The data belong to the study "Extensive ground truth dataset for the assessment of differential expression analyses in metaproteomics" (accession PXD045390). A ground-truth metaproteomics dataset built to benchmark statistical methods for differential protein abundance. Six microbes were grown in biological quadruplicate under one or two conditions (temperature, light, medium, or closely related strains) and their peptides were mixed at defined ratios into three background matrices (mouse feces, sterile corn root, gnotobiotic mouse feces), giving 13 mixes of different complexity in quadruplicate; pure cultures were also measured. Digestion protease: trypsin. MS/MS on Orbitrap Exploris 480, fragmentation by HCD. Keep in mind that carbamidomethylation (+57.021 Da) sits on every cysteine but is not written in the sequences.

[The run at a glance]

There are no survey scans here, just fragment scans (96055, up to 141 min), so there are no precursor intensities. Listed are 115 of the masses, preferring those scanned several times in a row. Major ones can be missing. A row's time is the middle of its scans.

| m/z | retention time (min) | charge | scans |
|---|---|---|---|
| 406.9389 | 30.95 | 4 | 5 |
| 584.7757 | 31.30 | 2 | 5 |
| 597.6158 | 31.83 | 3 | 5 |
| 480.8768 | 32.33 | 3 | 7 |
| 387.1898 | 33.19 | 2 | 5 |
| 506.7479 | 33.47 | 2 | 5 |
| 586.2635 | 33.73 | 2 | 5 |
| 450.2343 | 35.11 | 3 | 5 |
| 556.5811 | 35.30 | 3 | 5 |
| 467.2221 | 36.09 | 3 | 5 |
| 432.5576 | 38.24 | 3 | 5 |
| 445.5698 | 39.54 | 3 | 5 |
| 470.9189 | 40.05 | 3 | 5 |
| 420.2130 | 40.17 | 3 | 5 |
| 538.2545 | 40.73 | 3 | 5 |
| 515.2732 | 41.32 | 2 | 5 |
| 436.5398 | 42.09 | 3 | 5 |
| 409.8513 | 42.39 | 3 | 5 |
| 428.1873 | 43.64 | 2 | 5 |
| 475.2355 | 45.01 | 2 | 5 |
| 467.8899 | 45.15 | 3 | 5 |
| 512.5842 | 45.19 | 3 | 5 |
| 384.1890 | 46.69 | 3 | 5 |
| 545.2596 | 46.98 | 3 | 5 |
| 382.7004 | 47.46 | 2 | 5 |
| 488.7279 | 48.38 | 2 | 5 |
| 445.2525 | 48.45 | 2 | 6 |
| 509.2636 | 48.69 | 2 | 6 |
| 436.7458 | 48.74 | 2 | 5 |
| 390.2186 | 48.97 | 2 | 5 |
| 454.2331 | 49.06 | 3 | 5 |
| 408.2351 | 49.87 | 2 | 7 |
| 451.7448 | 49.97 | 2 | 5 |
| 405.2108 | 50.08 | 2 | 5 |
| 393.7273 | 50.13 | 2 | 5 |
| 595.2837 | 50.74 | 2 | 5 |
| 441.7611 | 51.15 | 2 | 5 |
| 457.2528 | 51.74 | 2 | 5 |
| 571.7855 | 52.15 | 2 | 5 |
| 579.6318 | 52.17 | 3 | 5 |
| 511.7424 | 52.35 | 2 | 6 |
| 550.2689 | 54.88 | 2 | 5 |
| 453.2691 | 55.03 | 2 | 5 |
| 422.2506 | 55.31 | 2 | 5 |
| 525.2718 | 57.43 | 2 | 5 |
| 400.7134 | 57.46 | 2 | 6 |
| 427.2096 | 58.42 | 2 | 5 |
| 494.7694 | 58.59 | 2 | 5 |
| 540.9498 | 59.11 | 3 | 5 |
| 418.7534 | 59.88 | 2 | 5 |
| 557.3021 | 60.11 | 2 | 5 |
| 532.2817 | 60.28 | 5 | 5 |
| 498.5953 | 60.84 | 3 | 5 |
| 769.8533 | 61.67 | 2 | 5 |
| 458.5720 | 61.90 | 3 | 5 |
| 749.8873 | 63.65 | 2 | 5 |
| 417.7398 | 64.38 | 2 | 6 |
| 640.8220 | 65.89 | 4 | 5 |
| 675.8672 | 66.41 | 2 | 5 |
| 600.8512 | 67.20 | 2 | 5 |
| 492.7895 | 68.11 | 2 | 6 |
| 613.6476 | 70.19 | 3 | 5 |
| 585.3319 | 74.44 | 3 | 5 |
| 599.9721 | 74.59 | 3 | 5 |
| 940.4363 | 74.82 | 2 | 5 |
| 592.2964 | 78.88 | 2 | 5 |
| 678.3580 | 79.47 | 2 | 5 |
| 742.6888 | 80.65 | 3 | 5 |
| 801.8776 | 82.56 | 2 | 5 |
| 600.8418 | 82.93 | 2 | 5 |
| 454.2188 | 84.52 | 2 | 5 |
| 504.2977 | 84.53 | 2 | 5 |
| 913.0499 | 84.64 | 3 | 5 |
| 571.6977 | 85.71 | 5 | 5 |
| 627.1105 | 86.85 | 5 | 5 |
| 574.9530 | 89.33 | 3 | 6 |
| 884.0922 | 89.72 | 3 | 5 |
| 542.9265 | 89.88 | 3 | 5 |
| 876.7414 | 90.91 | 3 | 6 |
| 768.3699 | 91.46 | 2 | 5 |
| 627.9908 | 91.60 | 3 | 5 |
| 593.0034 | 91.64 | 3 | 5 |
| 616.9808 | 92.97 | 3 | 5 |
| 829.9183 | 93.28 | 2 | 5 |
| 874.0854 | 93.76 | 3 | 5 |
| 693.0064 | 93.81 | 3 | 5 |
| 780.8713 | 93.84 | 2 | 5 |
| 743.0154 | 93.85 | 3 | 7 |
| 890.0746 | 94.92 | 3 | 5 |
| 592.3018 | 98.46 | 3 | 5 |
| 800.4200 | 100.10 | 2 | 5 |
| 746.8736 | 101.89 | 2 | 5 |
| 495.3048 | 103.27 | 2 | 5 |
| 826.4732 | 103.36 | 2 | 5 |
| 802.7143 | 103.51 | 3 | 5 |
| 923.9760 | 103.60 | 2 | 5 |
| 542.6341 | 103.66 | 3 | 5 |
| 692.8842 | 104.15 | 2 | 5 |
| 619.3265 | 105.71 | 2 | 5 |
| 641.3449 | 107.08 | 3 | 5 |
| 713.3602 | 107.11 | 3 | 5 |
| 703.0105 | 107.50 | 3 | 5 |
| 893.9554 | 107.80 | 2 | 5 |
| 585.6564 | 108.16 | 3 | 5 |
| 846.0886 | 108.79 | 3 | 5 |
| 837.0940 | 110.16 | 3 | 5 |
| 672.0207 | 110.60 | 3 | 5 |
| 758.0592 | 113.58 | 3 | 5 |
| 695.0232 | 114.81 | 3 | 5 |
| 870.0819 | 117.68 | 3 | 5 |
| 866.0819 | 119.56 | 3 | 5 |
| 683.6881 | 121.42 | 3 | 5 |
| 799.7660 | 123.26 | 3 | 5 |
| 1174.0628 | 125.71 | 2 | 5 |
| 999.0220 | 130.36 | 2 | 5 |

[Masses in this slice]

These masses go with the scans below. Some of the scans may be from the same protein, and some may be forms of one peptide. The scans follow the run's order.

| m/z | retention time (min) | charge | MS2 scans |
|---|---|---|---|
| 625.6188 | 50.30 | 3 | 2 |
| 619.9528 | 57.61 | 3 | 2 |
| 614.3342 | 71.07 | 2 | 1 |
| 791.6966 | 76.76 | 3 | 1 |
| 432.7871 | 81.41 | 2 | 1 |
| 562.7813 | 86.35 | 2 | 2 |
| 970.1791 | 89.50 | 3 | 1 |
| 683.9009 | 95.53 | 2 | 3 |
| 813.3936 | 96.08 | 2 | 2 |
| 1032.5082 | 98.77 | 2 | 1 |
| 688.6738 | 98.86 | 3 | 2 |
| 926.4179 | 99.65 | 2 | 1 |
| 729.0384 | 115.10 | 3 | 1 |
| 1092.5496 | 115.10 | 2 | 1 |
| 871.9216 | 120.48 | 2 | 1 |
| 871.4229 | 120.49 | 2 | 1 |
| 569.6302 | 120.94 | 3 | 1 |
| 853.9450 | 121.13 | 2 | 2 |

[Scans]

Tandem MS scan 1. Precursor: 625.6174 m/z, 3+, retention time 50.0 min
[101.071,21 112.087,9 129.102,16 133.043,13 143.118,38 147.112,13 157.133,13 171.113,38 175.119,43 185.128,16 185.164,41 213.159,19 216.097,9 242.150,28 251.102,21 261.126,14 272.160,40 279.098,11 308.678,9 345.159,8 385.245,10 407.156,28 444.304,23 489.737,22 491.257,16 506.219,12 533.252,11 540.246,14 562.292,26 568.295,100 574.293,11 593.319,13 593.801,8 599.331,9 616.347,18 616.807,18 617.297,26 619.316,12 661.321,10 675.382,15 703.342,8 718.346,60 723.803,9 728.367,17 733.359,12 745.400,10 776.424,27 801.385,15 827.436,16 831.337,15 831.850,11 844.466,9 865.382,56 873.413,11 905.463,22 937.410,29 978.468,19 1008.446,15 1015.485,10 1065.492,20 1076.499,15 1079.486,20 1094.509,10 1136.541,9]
Peaks accounted for:
175.12  y1 +R
703.34  y5
723.80  y12²⁺
831.34  y14²⁺ +SQ
213.16  b2 +VL
1008.45  y8-H2O
1065.49  y9-H2O
185.16  a2
101.07  Imm-Q
112.09  Imm-R-NH3
Leading candidate: VLSQTM[Oxidation]DGDAHTYTYR as its M+1 isotope, probability 35% or something unlisted, probability 65%
Protein: Solute-binding component of ABC transporter (RL2750, Q1MFN5, Rhizobium johnstonii), if the peptide is right

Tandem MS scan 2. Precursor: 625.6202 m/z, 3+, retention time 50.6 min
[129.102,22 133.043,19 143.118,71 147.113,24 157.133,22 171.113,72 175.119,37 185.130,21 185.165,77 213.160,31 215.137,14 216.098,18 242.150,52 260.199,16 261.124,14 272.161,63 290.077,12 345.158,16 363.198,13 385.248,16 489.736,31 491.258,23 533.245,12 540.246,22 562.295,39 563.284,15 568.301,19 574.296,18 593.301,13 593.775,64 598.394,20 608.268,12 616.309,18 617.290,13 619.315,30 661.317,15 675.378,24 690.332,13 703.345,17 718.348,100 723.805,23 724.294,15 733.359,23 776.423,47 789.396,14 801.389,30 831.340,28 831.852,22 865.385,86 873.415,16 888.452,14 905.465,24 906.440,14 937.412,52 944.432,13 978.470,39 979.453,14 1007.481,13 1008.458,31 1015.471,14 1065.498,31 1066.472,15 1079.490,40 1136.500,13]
Peaks accounted for:
175.12  y1 +R
703.35  y5
723.81  y12²⁺
831.34  y14²⁺ +SQ
213.16  b2 +VL
1008.46  y8-H2O
1066.47  y9-NH3
533.25  y9-H2O²⁺
185.17  a2
Leading candidate: VLSQTM[Oxidation]DGDAHTYTYR as its M+1 isotope, probability 35% or something unlisted, probability 65%
Protein: Solute-binding component of ABC transporter (RL2750, Q1MFN5, Rhizobium johnstonii), if the peptide is right

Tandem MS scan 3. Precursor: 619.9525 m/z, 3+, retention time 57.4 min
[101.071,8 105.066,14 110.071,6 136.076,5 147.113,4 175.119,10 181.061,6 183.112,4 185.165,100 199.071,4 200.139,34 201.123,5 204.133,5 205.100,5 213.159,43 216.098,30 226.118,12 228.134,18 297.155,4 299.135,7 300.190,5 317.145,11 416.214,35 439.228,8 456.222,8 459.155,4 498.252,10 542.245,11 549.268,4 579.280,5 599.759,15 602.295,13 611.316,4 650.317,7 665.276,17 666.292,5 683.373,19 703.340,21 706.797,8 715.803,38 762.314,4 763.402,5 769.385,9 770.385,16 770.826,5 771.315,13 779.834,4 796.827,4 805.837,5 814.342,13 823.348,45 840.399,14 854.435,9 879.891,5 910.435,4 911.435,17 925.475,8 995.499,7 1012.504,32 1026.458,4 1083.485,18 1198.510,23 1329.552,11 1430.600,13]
Peaks accounted for:
175.12  y1 +R
439.23  y3 +TY
602.30  y4 +Y
703.34  y5 +T
840.40  y6 +H
911.44  y7 +A
456.22  y7²⁺
1026.46  y8 +D
1083.49  y9 +G
542.25  y9²⁺
1198.51  y10 +D
599.76  y10²⁺
1329.55  y11 +M
665.28  y11²⁺
1430.60  y12 +T
715.80  y12²⁺
779.83  y13²⁺ +Q
823.35  y14²⁺ +S
879.89  y15²⁺ +L
213.16  b2 +VL
300.19  b3 +S
706.80  y12-H2O²⁺
770.83  y13-H2O²⁺
771.32  y13-NH3²⁺
814.34  y14-H2O²⁺
185.17  a2
183.11  int LS-H2O
201.12  int LS
216.10  int SQ
299.14  int SQT-H2O
317.15  int SQT
101.07  Imm-Q
110.07  Imm-H
136.08  Imm-Y
Leading candidate: VLSQTMDGDAHTYTYR, probability 99%
Protein: Solute-binding component of ABC transporter (RL2750, Q1MFN5, Rhizobium johnstonii)
Likely co-fragmented peptide: EAEM[Oxidation]LTAEAMK (2+, m/z 620.28): y1 147.11, y5 549.27, y6 650.32, y7 763.40, y8 910.44

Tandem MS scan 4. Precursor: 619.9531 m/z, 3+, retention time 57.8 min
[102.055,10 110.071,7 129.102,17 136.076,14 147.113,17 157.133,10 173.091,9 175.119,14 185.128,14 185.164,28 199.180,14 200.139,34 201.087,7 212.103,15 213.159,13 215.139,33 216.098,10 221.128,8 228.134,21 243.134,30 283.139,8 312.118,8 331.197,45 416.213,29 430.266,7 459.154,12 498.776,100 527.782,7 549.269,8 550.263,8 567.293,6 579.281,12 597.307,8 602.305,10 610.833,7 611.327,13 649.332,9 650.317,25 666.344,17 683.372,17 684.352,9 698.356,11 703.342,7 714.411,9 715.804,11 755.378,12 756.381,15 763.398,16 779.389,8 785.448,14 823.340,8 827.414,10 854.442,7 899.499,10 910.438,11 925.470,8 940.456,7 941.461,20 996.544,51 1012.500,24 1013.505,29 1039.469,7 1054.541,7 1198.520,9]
Same precursor as scan 3 and at about the same time. Recurring here: scan 3's b2, y1, y4, y5, y10, y12²⁺ and y14²⁺.
Peaks accounted for:
175.12  y1 +R
602.31  y4 +YTY
703.34  y5 +T
1198.52  y10
715.80  y12²⁺ +TM
823.34  y14²⁺ +SQ
213.16  b2 +VL
185.16  a2
110.07  Imm-H
136.08  Imm-Y
Leading candidate: VLSQTMDGDAHTYTYR, probability 90%
Protein: Solute-binding component of ABC transporter (RL2750, Q1MFN5, Rhizobium johnstonii)
Likely co-fragmented peptide: IEPNAANVVPSK (2+, m/z 619.84): y1 147.11, b2 243.13, y3 331.20, y4 430.27, y7 714.41, y8 785.45, y9 899.50, y10 996.54

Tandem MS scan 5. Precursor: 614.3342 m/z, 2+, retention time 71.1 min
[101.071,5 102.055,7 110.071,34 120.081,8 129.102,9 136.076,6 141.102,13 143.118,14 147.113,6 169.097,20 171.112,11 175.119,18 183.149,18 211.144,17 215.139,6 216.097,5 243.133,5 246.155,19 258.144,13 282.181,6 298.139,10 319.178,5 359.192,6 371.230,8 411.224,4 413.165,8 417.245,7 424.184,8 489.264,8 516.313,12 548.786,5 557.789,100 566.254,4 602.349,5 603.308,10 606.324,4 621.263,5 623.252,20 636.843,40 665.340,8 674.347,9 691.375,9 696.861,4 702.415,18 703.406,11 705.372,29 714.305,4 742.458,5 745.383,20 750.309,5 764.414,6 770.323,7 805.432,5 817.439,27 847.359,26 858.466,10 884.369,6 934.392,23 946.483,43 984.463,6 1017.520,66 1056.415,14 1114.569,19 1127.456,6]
Peaks accounted for:
175.12  y1 +R
417.25  y3 +LE
516.31  y4 +V
702.42  y6 +SV
817.44  y7 +D
946.48  y8 +E
1017.52  y9 +A
1114.57  y10 +P
557.79  y10²⁺
211.14  b2 +LP
282.18  b3 +A
411.22  b4 +E
548.79  y10-H2O²⁺
183.15  a2
141.10  int PA-CO
169.10  int PA
215.14  int LE-CO
243.13  int LE
298.14  int PAE
413.17  int PAED
102.06  Imm-E
Leading candidate: LPAEDSVVLER, probability 99%
Protein: Cobyric acid synthase (cobQ, Q1MFE8, Rhizobium johnstonii)
Likely co-fragmented peptide: IHPM[Oxidation]AVVEDGATIGEGVK (3+, m/z 613.65): y1 147.11, y5 489.26, y6 602.35, b6 665.34, b7 764.41

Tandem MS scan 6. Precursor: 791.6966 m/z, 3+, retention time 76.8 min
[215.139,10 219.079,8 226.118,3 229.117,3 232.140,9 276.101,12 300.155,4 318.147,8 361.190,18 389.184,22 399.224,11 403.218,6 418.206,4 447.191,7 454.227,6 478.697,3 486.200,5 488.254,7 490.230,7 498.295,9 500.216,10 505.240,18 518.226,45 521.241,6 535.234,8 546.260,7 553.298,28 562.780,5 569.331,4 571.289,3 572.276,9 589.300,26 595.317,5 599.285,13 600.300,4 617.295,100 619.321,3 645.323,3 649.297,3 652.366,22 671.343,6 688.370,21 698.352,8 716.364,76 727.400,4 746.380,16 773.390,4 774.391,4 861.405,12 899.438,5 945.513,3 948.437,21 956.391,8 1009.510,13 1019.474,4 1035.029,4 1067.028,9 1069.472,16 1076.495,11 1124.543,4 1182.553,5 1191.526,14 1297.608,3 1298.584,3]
Peaks accounted for:
232.14  y2 +GR
418.21  y4 +AD
505.24  y5 +S
746.38  y8 +GAL
861.41  y9 +D
948.44  y10 +S
1019.47  y11 +A
1076.50  y12 +G
1191.53  y13 +D
956.39  b9
478.70  b9²⁺
1069.47  b10 +I
535.23  b10²⁺
1182.55  b11 +I
649.30  b12²⁺ +D
671.34  y7-H2O
399.22  int IIDG
Leading candidate: GPDCDRPSAIIDGASDGALSADGR, probability 90%
Protein: Cobyric acid synthase (cobQ, Q1MFE8, Rhizobium johnstonii)

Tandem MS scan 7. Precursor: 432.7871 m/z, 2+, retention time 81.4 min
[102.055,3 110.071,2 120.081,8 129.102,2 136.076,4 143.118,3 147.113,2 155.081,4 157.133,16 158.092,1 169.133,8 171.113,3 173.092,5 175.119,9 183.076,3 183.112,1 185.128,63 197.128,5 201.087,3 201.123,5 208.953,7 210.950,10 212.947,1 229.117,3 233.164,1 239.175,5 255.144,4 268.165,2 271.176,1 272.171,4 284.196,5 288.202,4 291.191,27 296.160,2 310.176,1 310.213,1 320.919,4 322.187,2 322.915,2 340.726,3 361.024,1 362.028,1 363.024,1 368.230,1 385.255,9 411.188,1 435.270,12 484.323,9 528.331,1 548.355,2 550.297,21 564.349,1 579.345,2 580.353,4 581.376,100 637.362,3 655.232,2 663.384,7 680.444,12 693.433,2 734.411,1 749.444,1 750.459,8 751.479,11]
Peaks accounted for:
175.12  y1 +R
272.17  y2 +P
385.26  y3 +L
484.32  y4 +V
581.38  y5 +P
291.19  y5²⁺
680.44  y6 +V
340.73  y6²⁺
751.48  y7 +A
185.13  b2 +IA
284.20  b3 +V
158.09  y1-NH3
255.14  y2-NH3
368.23  y3-NH3
564.35  y5-NH3
157.13  a2
143.12  int AV-CO
169.13  int VP-CO
171.11  int AV
197.13  int VP
268.17  int AVP
310.21  int PVL
Leading candidate: IAVPVLPR, probability 99%
Protein: Cobyric acid synthase (cobQ, Q1MFE8, Rhizobium johnstonii)

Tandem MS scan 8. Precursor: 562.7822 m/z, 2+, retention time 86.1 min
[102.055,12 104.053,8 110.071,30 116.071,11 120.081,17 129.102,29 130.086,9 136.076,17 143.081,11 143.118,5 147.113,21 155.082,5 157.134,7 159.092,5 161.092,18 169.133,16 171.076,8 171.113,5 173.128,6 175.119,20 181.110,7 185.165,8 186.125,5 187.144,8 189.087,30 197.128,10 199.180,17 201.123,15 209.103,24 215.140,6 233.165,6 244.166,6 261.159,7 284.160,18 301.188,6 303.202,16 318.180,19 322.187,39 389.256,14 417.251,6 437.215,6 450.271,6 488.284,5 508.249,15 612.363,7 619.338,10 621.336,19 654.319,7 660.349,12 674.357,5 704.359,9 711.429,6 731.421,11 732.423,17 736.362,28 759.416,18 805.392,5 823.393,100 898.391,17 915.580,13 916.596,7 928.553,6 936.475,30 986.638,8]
Peaks accounted for:
175.12  y1 +R
322.19  y2 +F
437.22  y3 +D
508.25  y4 +A
621.34  y5 +L
736.36  y6 +D
823.39  y7 +S
936.48  y8 +I
189.09  b2 +ST
171.08  b2-H2O
284.16  b3-H2O
161.09  a2
120.08  Imm-F
Leading candidate: STISDLADFR, probability 99%
Protein: Cobyric acid synthase (cobQ, Q1MFE8, Rhizobium johnstonii)
Likely co-fragmented peptide: FRDLGAVPVITSGNLK (3+, m/z 562.99): y1 147.11, y6 619.34, b6 660.35, y7 732.42, b7 759.42

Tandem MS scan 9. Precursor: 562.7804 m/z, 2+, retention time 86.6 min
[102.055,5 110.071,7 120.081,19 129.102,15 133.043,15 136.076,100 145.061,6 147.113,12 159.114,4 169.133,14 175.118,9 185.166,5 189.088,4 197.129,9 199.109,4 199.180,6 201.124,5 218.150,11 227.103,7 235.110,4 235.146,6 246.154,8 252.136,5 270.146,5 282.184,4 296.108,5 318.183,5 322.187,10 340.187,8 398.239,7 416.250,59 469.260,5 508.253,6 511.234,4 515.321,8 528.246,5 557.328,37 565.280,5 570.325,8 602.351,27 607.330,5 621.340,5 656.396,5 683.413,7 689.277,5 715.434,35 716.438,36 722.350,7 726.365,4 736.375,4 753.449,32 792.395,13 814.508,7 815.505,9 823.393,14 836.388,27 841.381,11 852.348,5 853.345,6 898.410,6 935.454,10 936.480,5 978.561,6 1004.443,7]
The same precursor as scan 8 and at about the same time. Shared peaks include scan 8's b2, y1, y2, y4, y5, y6, y7 and y8.
Peaks accounted for:
175.12  y1 +R
322.19  y2 +F
508.25  y4 +AD
621.34  y5 +L
736.38  y6 +D
823.39  y7 +S
936.48  y8 +I
189.09  b2 +ST
120.08  Imm-F
Leading candidate: STISDLADFR, probability 90%
Protein: Cobyric acid synthase (cobQ, Q1MFE8, Rhizobium johnstonii)
Likely co-fragmented peptide: SGNSTVCYVLSVPTAK (3+, m/z 561.62): b2 145.06, y1 147.11, y2 218.15, y4 416.25, y5 515.32, y6 602.35, y7 715.43, y8 814.51

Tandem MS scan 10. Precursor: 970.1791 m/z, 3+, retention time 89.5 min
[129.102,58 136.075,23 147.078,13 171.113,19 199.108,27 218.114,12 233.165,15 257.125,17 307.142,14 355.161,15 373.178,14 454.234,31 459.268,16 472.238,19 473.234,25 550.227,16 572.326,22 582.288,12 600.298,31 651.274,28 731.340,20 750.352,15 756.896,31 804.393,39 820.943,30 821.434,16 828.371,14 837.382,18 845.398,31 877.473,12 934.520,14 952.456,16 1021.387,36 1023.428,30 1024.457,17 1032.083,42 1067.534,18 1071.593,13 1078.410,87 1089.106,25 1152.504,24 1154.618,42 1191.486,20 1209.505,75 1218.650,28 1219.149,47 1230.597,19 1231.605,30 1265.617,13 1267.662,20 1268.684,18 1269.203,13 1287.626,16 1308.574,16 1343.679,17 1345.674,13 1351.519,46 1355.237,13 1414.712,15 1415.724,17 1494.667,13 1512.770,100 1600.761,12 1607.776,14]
Peaks accounted for:
459.27  y4
1071.59  y10
1415.72  y13 +QSE
1512.77  y14 +P
756.90  y14²⁺
820.94  y15²⁺ +K
877.47  y16²⁺ +L
1032.08  y19²⁺ +PVL
1089.11  y20²⁺ +N
1154.62  y21²⁺ +M
1218.65  y22²⁺ +Q
1355.24  y25²⁺ +SSV
199.11  b2 +TP
373.18  b4 +SS
472.24  b5 +V
600.30  b6 +Q
731.34  b7 +M
845.40  b8 +N
1267.66  b12
355.16  b4-H2O
454.23  b5-H2O
582.29  b6-H2O
828.37  b8-NH3
1024.46  b10-NH3
171.11  a2
1219.15  y22²⁺ 13C
Leading candidate: TPSSVQMNPVLLKPQSENGSQIIVQGR as its M+1 isotope, probability 85% or something unlisted, probability 15%
Protein: Cobyric acid synthase (cobQ, Q1MFE8, Rhizobium johnstonii)

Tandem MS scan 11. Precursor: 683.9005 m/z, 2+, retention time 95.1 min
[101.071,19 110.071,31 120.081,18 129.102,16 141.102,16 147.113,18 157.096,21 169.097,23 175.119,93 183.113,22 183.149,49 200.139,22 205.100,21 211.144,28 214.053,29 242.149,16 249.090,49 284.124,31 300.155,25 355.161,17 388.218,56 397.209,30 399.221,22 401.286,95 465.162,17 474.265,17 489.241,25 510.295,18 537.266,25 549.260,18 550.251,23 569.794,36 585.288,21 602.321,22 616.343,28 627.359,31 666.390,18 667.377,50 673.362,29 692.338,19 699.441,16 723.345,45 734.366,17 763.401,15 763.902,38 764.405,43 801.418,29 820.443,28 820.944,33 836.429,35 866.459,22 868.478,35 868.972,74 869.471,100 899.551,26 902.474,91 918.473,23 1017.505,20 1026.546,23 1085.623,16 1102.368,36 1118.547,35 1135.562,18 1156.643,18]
Peaks accounted for:
147.11  y1 +K
388.22  y4 +PGS
699.44  y7 +VVL
899.55  y9 +SL
1085.62  y11 +DA
627.36  y13²⁺ +PA
211.14  b2 +IP
397.21  b4 +AD
129.10  y1-H2O
537.27  b6-H2O
183.15  a2
Leading candidate: IPADASLVVLPGSK, probability 99%
Protein: Cobyric acid synthase (cobQ, Q1MFE8, Rhizobium johnstonii)
Likely co-fragmented peptide: TM[Oxidation]TDPLGDMLTR (2+, m/z 683.82): y1 175.12, b2 249.09, b4 465.16, y6 692.34, y8 902.47, y9 1017.51, y10 1118.55

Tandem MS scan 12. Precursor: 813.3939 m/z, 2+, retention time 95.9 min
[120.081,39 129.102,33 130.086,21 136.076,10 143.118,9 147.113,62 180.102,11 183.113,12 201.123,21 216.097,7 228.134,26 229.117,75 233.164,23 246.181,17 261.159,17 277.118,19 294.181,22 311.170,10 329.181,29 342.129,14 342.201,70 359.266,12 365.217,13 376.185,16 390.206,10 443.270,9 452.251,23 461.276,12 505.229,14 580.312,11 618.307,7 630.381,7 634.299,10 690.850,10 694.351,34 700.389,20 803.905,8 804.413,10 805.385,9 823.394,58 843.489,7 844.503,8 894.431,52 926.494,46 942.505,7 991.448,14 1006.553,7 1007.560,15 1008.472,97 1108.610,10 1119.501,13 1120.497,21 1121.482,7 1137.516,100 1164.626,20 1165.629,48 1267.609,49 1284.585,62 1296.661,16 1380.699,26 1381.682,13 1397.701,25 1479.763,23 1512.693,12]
Peaks accounted for:
147.11  y1 +K
294.18  y2 +F
365.22  y3 +A
452.25  y4 +S
580.31  y5 +Q
694.35  y6 +N
823.39  y7 +E
894.43  y8 +A
1008.47  y9 +N
1137.52  y10 +E
1284.59  y11 +F
1512.69  y13 +DL
229.12  b2 +ID
342.20  b3 +L
618.31  b5 +FE
129.10  y1-H2O
130.09  y1-NH3
805.39  y7-H2O
991.45  y9-NH3
1119.50  y10-H2O
1120.50  y10-NH3
201.12  a2
216.10  int QS
233.16  int LF-CO
261.16  int LF
277.12  int FE
376.19  int DLF
505.23  int DLFE
120.08  Imm-F
Leading candidate: IDLFENAENQSAFK, probability 99%
Protein: Solute-binding component of ABC transporter (RL2750, Q1MFN5, Rhizobium johnstonii)
Likely co-fragmented peptide: INTMGTYNVIEAAVK (2+, m/z 812.42): b2 228.13, y2 246.18, b3 329.18, y6 630.38, y8 843.49, y9 1006.55, y11 1164.63

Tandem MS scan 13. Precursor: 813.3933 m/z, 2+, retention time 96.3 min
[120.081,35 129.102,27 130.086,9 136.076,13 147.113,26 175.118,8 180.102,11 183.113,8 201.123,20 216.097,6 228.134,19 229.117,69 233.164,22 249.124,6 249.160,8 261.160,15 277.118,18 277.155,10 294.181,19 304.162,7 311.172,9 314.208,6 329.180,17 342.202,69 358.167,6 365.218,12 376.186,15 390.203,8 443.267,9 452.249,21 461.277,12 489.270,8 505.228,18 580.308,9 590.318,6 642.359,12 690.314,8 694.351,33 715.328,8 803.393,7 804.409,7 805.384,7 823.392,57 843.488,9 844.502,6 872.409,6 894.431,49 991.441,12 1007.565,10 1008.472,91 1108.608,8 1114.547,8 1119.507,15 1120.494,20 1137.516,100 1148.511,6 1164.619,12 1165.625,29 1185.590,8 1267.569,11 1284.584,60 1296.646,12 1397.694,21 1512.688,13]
Same precursor as scan 12 and at about the same time. Recurring here: scan 12's y5, y6, y7, y8, y9, y10, y11 and y13.
Peaks accounted for:
147.11  y1 +K
294.18  y2 +F
365.22  y3 +A
452.25  y4 +S
580.31  y5 +Q
694.35  y6 +N
823.39  y7 +E
894.43  y8 +A
1008.47  y9 +N
1137.52  y10 +E
1284.58  y11 +F
1512.69  y13 +DL
229.12  b2 +ID
342.20  b3 +L
489.27  b4 +F
803.39  b7 +ENA
129.10  y1-H2O
130.09  y1-NH3
277.16  y2-NH3
805.38  y7-H2O
991.44  y9-NH3
1119.51  y10-H2O
1120.49  y10-NH3
715.33  b6-NH3
201.12  a2
314.21  a3
461.28  a4
216.10  int QS
233.16  int LF-CO
249.12  int FE-CO
261.16  int LF
277.12  int FE
376.19  int DLF
390.20  int LFE
505.23  int DLFE
120.08  Imm-F
Leading candidate: IDLFENAENQSAFK, probability 99%
Protein: Solute-binding component of ABC transporter (RL2750, Q1MFN5, Rhizobium johnstonii)

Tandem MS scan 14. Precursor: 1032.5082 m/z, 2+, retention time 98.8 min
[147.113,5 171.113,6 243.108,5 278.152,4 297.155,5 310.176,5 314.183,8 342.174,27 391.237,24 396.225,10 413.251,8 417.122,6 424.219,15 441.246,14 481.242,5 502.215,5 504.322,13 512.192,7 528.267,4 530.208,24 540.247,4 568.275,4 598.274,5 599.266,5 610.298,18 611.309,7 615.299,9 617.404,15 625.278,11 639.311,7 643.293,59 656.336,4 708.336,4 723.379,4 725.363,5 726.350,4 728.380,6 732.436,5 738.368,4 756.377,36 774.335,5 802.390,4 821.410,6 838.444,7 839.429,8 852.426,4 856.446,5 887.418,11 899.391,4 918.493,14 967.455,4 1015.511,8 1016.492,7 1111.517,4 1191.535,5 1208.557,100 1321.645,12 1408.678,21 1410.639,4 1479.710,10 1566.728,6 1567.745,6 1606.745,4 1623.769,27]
Peaks accounted for:
147.11  y1 +K
310.18  y2 +Y
424.22  y3 +N
610.30  y4 +W
723.38  y5 +I
852.43  y6 +E
967.46  y7 +D
1111.52  y9 +GS
1208.56  y10 +P
1321.65  y11 +L
1408.68  y12 +S
1479.71  y13 +A
1566.73  y14 +S
1623.77  y15 +G
171.11  b2 +VA
342.17  b4 +GN
441.25  b5 +V
656.34  b8 +GSA
856.45  b10 +SL
1191.54  y10-NH3
1606.75  y15-NH3
481.24  b6-NH3
568.28  b7-NH3
639.31  b8-NH3
725.36  b9-H2O
726.35  b9-NH3
838.44  b10-H2O
839.43  b10-NH3
314.18  a4
413.25  a5
243.11  int AGN
599.27  int PGSDEI
Leading candidate: VAGNVGSASLPGSDEIWNYK, probability 99%
Protein: a variant or close relative of Solute-binding component of ABC transporter (RL2750, Q1MFN5, Rhizobium johnstonii)

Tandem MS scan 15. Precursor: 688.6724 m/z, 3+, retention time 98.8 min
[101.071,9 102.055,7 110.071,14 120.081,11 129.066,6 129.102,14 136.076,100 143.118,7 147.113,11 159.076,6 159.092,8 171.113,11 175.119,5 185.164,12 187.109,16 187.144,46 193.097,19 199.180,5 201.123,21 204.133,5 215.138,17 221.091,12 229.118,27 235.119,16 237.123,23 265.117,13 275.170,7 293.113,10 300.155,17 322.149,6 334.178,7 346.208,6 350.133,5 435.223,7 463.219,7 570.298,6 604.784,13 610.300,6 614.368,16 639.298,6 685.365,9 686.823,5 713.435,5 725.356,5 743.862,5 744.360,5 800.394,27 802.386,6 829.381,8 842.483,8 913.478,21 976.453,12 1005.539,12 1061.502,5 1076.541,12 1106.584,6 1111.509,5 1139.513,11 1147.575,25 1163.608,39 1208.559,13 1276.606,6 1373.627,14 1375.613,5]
Same neutral mass as scan 14, at another charge and at about the same time. Shared peaks include that scan's b2, y1, y4, y9 and y10.
Peaks accounted for:
147.11  y1 +K
610.30  y4 +WNY
1111.51  y9
1208.56  y10 +P
604.78  y10²⁺
171.11  b2 +VA
129.10  y1-H2O
725.36  b9-H2O
143.12  a2
102.06  Imm-E
136.08  Imm-Y
159.09  Imm-W
Leading candidate: VAGNVGSASLPGSDEIWNYK, probability 90%
Protein: a variant or close relative of Solute-binding component of ABC transporter (RL2750, Q1MFN5, Rhizobium johnstonii)
Likely co-fragmented peptide: VEAYIDYLYAR (2+, m/z 688.35): y1 175.12, b2 229.12, b3 300.16, b4 463.22, y5 685.37, y6 800.39, y7 913.48, y8 1076.54, y9 1147.58

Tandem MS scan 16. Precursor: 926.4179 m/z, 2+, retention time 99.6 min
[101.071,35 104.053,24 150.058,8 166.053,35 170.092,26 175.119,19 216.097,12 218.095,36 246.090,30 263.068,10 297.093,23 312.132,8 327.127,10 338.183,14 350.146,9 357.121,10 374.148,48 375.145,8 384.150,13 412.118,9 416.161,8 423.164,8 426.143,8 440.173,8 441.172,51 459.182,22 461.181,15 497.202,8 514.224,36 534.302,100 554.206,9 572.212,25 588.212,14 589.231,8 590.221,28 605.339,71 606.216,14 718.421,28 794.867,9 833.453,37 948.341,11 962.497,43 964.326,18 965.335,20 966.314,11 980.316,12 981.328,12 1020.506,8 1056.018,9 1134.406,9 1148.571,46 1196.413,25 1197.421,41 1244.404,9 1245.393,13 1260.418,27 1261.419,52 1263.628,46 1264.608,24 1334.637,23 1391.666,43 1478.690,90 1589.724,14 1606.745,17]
Peaks accounted for:
175.12  y1 +R
338.18  y2 +Y
534.30  y4 +PV
605.34  y5 +A
718.42  y6 +I
833.45  y7 +D
962.50  y8 +E
1148.57  y9 +W
1334.64  y11 +AD
1391.67  y12 +G
1478.69  y13 +S
1606.75  y14 +Q
246.09  b2 +NM
374.15  b3 +Q
461.18  b4 +S
1134.41  b10
1589.72  y14-NH3
794.87  y14-H2O²⁺
357.12  b3-NH3
572.21  b6-NH3
218.10  a2
216.10  int QS
101.07  Imm-Q
104.05  Imm-M
Leading candidate: NMQSGADWEDIAPVYR, probability 99%
Protein: Solute-binding component of ABC transporter (RL2750, Q1MFN5, Rhizobium johnstonii)
Likely co-fragmented peptide: ESAGGGMPGGM[Oxidation]GGMGGMDMM[Oxidation] (2+, m/z 925.32): y1 166.05, y2 297.09, y3 412.12, b6 459.18, b7 590.22, y13 1260.42

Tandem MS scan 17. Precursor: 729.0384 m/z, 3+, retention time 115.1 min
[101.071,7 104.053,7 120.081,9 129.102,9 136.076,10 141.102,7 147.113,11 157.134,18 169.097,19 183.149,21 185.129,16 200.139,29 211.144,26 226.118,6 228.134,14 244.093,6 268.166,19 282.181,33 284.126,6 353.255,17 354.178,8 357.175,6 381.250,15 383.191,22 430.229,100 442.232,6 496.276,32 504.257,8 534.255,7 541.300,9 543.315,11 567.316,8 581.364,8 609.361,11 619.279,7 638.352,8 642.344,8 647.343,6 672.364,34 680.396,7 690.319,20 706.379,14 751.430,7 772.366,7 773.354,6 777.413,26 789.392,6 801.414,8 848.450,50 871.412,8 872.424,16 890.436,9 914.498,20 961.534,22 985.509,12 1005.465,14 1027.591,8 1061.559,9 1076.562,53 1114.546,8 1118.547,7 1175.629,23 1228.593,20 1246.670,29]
Peaks accounted for:
147.11  y1 +K
504.26  y4 +GWN
619.28  y5 +D
690.32  y6 +A
789.39  y7 +V
890.44  y8 +T
1005.47  y9 +D
1118.55  y10 +L
185.13  b2 +AL
442.23  b5 +AGE
541.30  b6 +V
642.34  b7 +T
129.10  y1-H2O
772.37  y7-NH3
872.42  y8-H2O
157.13  a2
101.07  Imm-Q
Leading candidate: ALAGEVTPQQALDTVADGWNK as its M+1 isotope, probability 95%
Protein: a variant or close relative of Solute-binding component of ABC transporter (RL2750, Q1MFN5, Rhizobium johnstonii)

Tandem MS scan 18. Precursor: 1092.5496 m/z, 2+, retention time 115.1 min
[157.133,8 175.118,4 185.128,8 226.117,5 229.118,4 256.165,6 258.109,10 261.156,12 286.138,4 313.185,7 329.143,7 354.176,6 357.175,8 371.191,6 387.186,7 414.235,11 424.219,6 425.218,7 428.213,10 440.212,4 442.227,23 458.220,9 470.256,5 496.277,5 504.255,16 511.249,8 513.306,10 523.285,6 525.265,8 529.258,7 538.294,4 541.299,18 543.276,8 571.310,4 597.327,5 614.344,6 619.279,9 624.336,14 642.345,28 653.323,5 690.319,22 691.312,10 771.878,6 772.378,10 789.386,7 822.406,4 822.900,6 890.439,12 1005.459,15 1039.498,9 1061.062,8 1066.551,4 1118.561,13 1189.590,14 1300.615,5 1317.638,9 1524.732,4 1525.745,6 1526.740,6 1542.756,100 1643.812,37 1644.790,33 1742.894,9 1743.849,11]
Peaks accounted for:
261.16  y2 +NK
504.26  y4 +GW
619.28  y5 +D
690.32  y6 +A
789.39  y7 +V
890.44  y8 +T
1005.46  y9 +D
1118.56  y10 +L
1189.59  y11 +A
1317.64  y12 +Q
1542.76  y14 +PQ
771.88  y14²⁺
1643.81  y15 +T
822.41  y15²⁺
1742.89  y16 +V
185.13  b2 +AL
256.17  b3 +A
313.19  b4 +G
442.23  b5 +E
541.30  b6 +V
642.35  b7 +T
1066.55  b11
1300.62  y12-NH3
1524.73  y14-H2O
1525.75  y14-NH3
424.22  b5-H2O
523.29  b6-H2O
624.34  b7-H2O
157.13  a2
414.24  a5
513.31  a6
226.12  int PQ
229.12  int EV
258.11  int AGE
286.14  int GEV
354.18  int PQQ
357.18  int AGEV
371.19  int LAGE
387.19  int GEVT
428.21  int QALD
538.29  int PQQAL
653.32  int PQQALD
772.38  y14²⁺ 13C
1526.74  y14-NH3 13C
Leading candidate: ALAGEVTPQQALDTVADGWNK, probability 99%
Protein: a variant or close relative of Solute-binding component of ABC transporter (RL2750, Q1MFN5, Rhizobium johnstonii)

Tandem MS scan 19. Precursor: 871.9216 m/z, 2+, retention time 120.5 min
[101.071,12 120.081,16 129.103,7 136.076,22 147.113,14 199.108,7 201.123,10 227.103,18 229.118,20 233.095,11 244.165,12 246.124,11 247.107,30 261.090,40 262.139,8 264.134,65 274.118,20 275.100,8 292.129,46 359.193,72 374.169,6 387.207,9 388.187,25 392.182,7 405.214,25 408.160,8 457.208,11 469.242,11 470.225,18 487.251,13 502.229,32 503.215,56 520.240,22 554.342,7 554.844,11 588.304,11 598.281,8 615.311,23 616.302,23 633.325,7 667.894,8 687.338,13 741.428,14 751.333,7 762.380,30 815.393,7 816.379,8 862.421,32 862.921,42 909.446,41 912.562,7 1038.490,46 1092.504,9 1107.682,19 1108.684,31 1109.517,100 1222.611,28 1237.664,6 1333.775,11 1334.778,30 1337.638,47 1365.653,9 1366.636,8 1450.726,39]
Peaks accounted for:
147.11  y1 +K
262.14  y2 +D
359.19  y3 +P
487.25  y4 +Q
615.31  y5 +Q
762.38  y6 +F
909.45  y7 +F
1038.49  y8 +E
1109.52  y9 +A
1222.61  y10 +I
1337.64  y11 +D
1450.73  y12 +L
292.13  b2 +QY
405.21  b3 +L
520.24  b4 +D
633.33  b5 +I
129.10  y1-H2O
469.24  y4-H2O
470.23  y4-NH3
598.28  y5-NH3
1092.50  y9-NH3
274.12  b2-H2O
275.10  b2-NH3
387.21  b3-H2O
388.19  b3-NH3
502.23  b4-H2O
503.22  b4-NH3
616.30  b5-NH3
687.34  b6-NH3
815.39  b7-H2O
816.38  b7-NH3
1365.65  b11-H2O
1366.64  b11-NH3
101.07  a1
264.13  a2
862.42  precursor-H2O²⁺
201.12  int LD-CO
229.12  int LD
392.18  int YLD
120.08  Imm-F
136.08  Imm-Y
862.92  precursor-H2O²⁺ 13C
Leading candidate: QYLDIAEFFQQPDK as its M+1 isotope, probability 90%
Protein: Solute-binding component of ABC transporter (RL2750, Q1MFN5, Rhizobium johnstonii)

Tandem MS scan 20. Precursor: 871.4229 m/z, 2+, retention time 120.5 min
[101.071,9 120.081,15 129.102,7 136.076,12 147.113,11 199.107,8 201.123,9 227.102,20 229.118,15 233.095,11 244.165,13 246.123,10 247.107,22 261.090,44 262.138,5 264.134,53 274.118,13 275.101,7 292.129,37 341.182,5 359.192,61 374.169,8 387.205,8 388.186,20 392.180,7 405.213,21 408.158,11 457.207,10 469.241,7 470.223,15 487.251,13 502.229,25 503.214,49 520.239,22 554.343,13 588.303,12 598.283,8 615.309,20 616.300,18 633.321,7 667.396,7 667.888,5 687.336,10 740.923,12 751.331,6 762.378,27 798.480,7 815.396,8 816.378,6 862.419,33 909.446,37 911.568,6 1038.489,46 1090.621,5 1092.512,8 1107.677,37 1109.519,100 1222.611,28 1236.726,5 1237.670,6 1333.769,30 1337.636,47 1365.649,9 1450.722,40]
Peaks accounted for:
147.11  y1 +K
262.14  y2 +D
359.19  y3 +P
487.25  y4 +Q
615.31  y5 +Q
762.38  y6 +F
909.45  y7 +F
1038.49  y8 +E
1109.52  y9 +A
1222.61  y10 +I
1337.64  y11 +D
1450.72  y12 +L
292.13  b2 +QY
405.21  b3 +L
520.24  b4 +D
633.32  b5 +I
129.10  y1-H2O
341.18  y3-H2O
469.24  y4-H2O
470.22  y4-NH3
598.28  y5-NH3
274.12  b2-H2O
275.10  b2-NH3
387.21  b3-H2O
388.19  b3-NH3
502.23  b4-H2O
503.21  b4-NH3
616.30  b5-NH3
687.34  b6-NH3
815.40  b7-H2O
816.38  b7-NH3
1365.65  b11-H2O
101.07  a1
264.13  a2
862.42  precursor-H2O²⁺
201.12  int LD-CO
229.12  int LD
392.18  int YLD
120.08  Imm-F
136.08  Imm-Y
Leading candidate: QYLDIAEFFQQPDK, probability 99%
Protein: Solute-binding component of ABC transporter (RL2750, Q1MFN5, Rhizobium johnstonii)
Likely co-fragmented peptide: MEFPEPVIQIAIEPK (2+, m/z 870.97): y2 244.17, b2 261.09, b3 408.16, y10 1107.68, y11 1236.73, y12 1333.77

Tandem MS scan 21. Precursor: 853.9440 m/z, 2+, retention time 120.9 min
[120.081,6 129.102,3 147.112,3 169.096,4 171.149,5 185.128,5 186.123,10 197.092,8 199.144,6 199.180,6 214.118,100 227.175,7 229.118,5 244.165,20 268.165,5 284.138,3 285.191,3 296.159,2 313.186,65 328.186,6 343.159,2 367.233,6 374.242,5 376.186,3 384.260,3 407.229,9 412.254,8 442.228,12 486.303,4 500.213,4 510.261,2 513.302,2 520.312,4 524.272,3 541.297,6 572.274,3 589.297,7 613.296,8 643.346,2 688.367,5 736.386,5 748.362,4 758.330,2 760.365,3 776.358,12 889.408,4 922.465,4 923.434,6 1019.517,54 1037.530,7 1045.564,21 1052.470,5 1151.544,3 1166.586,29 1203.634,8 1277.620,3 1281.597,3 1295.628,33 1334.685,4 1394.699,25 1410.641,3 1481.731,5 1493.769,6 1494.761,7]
Peaks accounted for:
147.11  y1 +K
244.17  y2 +P
407.23  y3 +Y
520.31  y4 +L
736.39  y6 +SE
922.47  y7 +W
1019.52  y8 +P
510.26  y8²⁺
1166.59  y9 +F
1295.63  y10 +E
1394.70  y11 +V
1493.77  y12 +V
214.12  b2 +VN
313.19  b3 +V
412.25  b4 +V
541.30  b5 +E
688.37  b6 +F
129.10  y1-H2O
1277.62  y10-H2O
197.09  b2-NH3
296.16  b3-NH3
524.27  b5-NH3
186.12  a2
285.19  a3
384.26  a4
513.30  a5
171.15  int VV-CO
199.14  int VV
229.12  int VE
284.14  int PW
328.19  int VVE
376.19  int VEF
442.23  int NVVE
500.21  int PWSE
613.30  int PWSEL
776.36  int PWSELY
120.08  Imm-F
1494.76  y12 13C
Leading candidate: VNVVEFPWSELYPK, probability 99%
Protein: Solute-binding component of ABC transporter (RL2750, Q1MFN5, Rhizobium johnstonii)
Likely co-fragmented peptide: IIFMGTPEFSVPTLR (2+, m/z 854.46): b2 227.18, b3 374.24, y4 486.30, y9 1045.56, y11 1203.63

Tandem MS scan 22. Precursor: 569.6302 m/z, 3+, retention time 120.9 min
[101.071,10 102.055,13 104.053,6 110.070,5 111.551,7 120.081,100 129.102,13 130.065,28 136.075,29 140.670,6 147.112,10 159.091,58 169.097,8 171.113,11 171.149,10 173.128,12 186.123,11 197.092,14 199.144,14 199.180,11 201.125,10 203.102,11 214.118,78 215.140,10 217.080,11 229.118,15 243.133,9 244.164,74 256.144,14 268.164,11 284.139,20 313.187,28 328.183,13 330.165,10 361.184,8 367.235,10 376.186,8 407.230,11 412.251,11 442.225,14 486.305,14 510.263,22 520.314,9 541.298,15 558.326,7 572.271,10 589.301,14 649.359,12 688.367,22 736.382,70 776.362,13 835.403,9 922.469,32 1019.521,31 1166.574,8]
The same neutral mass as scan 21, at another charge and at about the same time. Shared peaks include scan 21's y2, y3, y4, y6, y7, y8, y8²⁺ and y9.
Peaks accounted for:
147.11  y1 +K
244.16  y2 +P
407.23  y3 +Y
520.31  y4 +L
649.36  y5 +E
736.38  y6 +S
922.47  y7 +W
1019.52  y8 +P
510.26  y8²⁺
1166.57  y9 +F
214.12  b2 +VN
313.19  b3 +V
412.25  b4 +V
541.30  b5 +E
688.37  b6 +F
129.10  y1-H2O
197.09  b2-NH3
186.12  a2
171.15  int VV-CO
199.14  int VV
201.13  int VE-CO
215.14  int EL-CO
217.08  int SE
229.12  int VE
243.13  int EL
256.14  int PW-CO
284.14  int PW
330.17  int SEL
376.19  int VEF
776.36  int PWSELY
102.06  Imm-E
120.08  Imm-F
136.08  Imm-Y
159.09  Imm-W
Leading candidate: VNVVEFPWSELYPK, probability 99%
Protein: Solute-binding component of ABC transporter (RL2750, Q1MFN5, Rhizobium johnstonii)

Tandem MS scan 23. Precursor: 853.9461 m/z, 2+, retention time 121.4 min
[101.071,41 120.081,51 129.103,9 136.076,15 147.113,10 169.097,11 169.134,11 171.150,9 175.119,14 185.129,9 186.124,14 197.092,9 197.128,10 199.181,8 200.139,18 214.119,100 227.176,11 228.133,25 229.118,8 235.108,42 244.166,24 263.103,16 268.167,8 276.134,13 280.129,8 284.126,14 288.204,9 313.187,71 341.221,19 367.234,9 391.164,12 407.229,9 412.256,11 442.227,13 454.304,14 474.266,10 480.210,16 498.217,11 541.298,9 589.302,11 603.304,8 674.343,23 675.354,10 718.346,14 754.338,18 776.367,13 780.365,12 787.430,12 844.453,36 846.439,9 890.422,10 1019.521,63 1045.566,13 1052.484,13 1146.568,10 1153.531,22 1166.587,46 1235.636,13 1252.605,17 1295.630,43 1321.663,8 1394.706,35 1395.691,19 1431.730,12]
The same precursor as scan 21. Shared peaks include that scan's b5, y1, y2, y3, y8, y9, y10 and y11.
Peaks accounted for:
147.11  y1 +K
244.17  y2 +P
407.23  y3 +Y
1019.52  y8
1166.59  y9 +F
1295.63  y10 +E
1394.71  y11 +V
214.12  b2 +VN
313.19  b3 +V
412.26  b4 +V
541.30  b5 +E
129.10  y1-H2O
197.09  b2-NH3
186.12  a2
229.12  int VE
442.23  int NVVE
776.37  int PWSELY
120.08  Imm-F
136.08  Imm-Y
Leading candidate: VNVVEFPWSELYPK, probability 99%
Protein: Solute-binding component of ABC transporter (RL2750, Q1MFN5, Rhizobium johnstonii)
Likely co-fragmented peptide: DFQPADYSALESEM[Oxidation]LGLAEGELR (3+, m/z 853.06): y1 175.12, b2 263.10, y2 288.20, b3 391.16, y4 474.27, y6 674.34, y7 787.43, y8 844.45

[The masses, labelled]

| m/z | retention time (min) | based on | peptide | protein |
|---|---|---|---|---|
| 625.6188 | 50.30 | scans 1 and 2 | VLSQTM[Oxidation]DGDAHTYTYR as its M+1 isotope (only a guess) | Solute-binding component of ABC transporter (Q1MFN5), if the peptide is right |
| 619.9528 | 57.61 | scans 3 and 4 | VLSQTMDGDAHTYTYR | Solute-binding component of ABC transporter (Q1MFN5) |
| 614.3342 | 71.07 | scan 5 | LPAEDSVVLER | cobQ |
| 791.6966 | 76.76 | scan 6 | GPDCDRPSAIIDGASDGALSADGR | cobQ |
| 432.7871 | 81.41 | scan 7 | IAVPVLPR | cobQ |
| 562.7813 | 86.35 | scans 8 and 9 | STISDLADFR | cobQ |
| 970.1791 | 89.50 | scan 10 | TPSSVQMNPVLLKPQSENGSQIIVQGR as its M+1 isotope | cobQ |
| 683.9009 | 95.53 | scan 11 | IPADASLVVLPGSK | cobQ |
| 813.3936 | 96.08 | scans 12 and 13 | IDLFENAENQSAFK | Solute-binding component of ABC transporter (Q1MFN5) |
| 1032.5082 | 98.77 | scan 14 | VAGNVGSASLPGSDEIWNYK | a variant or close relative of Solute-binding component of ABC transporter (Q1MFN5) |
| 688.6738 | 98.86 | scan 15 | VAGNVGSASLPGSDEIWNYK | a variant or close relative of Solute-binding component of ABC transporter (Q1MFN5) |
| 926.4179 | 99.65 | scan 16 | NMQSGADWEDIAPVYR | Solute-binding component of ABC transporter (Q1MFN5) |
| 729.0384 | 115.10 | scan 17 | ALAGEVTPQQALDTVADGWNK as its M+1 isotope | a variant or close relative of Solute-binding component of ABC transporter (Q1MFN5) |
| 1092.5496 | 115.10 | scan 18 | ALAGEVTPQQALDTVADGWNK | a variant or close relative of Solute-binding component of ABC transporter (Q1MFN5) |
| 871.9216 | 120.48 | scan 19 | QYLDIAEFFQQPDK as its M+1 isotope | Solute-binding component of ABC transporter (Q1MFN5) |
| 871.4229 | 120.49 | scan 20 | QYLDIAEFFQQPDK | Solute-binding component of ABC transporter (Q1MFN5) |
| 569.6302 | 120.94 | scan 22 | VNVVEFPWSELYPK | Solute-binding component of ABC transporter (Q1MFN5) |
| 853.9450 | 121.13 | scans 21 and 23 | VNVVEFPWSELYPK | Solute-binding component of ABC transporter (Q1MFN5) |

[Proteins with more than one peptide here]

- Scans 3, 4, 12, 13, 14, 15, 16, 17, 18, 19, 20, 21, 22 and 23: 7 peptides of Solute-binding component of ABC transporter (RL2750, Q1MFN5, Rhizobium johnstonii) or of its close relatives. Scans 1 and 2 may belong here too.
- Scans 5, 6, 7, 8, 9, 10 and 11: 6 peptides of Cobyric acid synthase (cobQ, Q1MFE8, Rhizobium johnstonii). These scans cover residues 72-98, 237-247, 258-265, 292-315 and 404-427 of its 488 residues.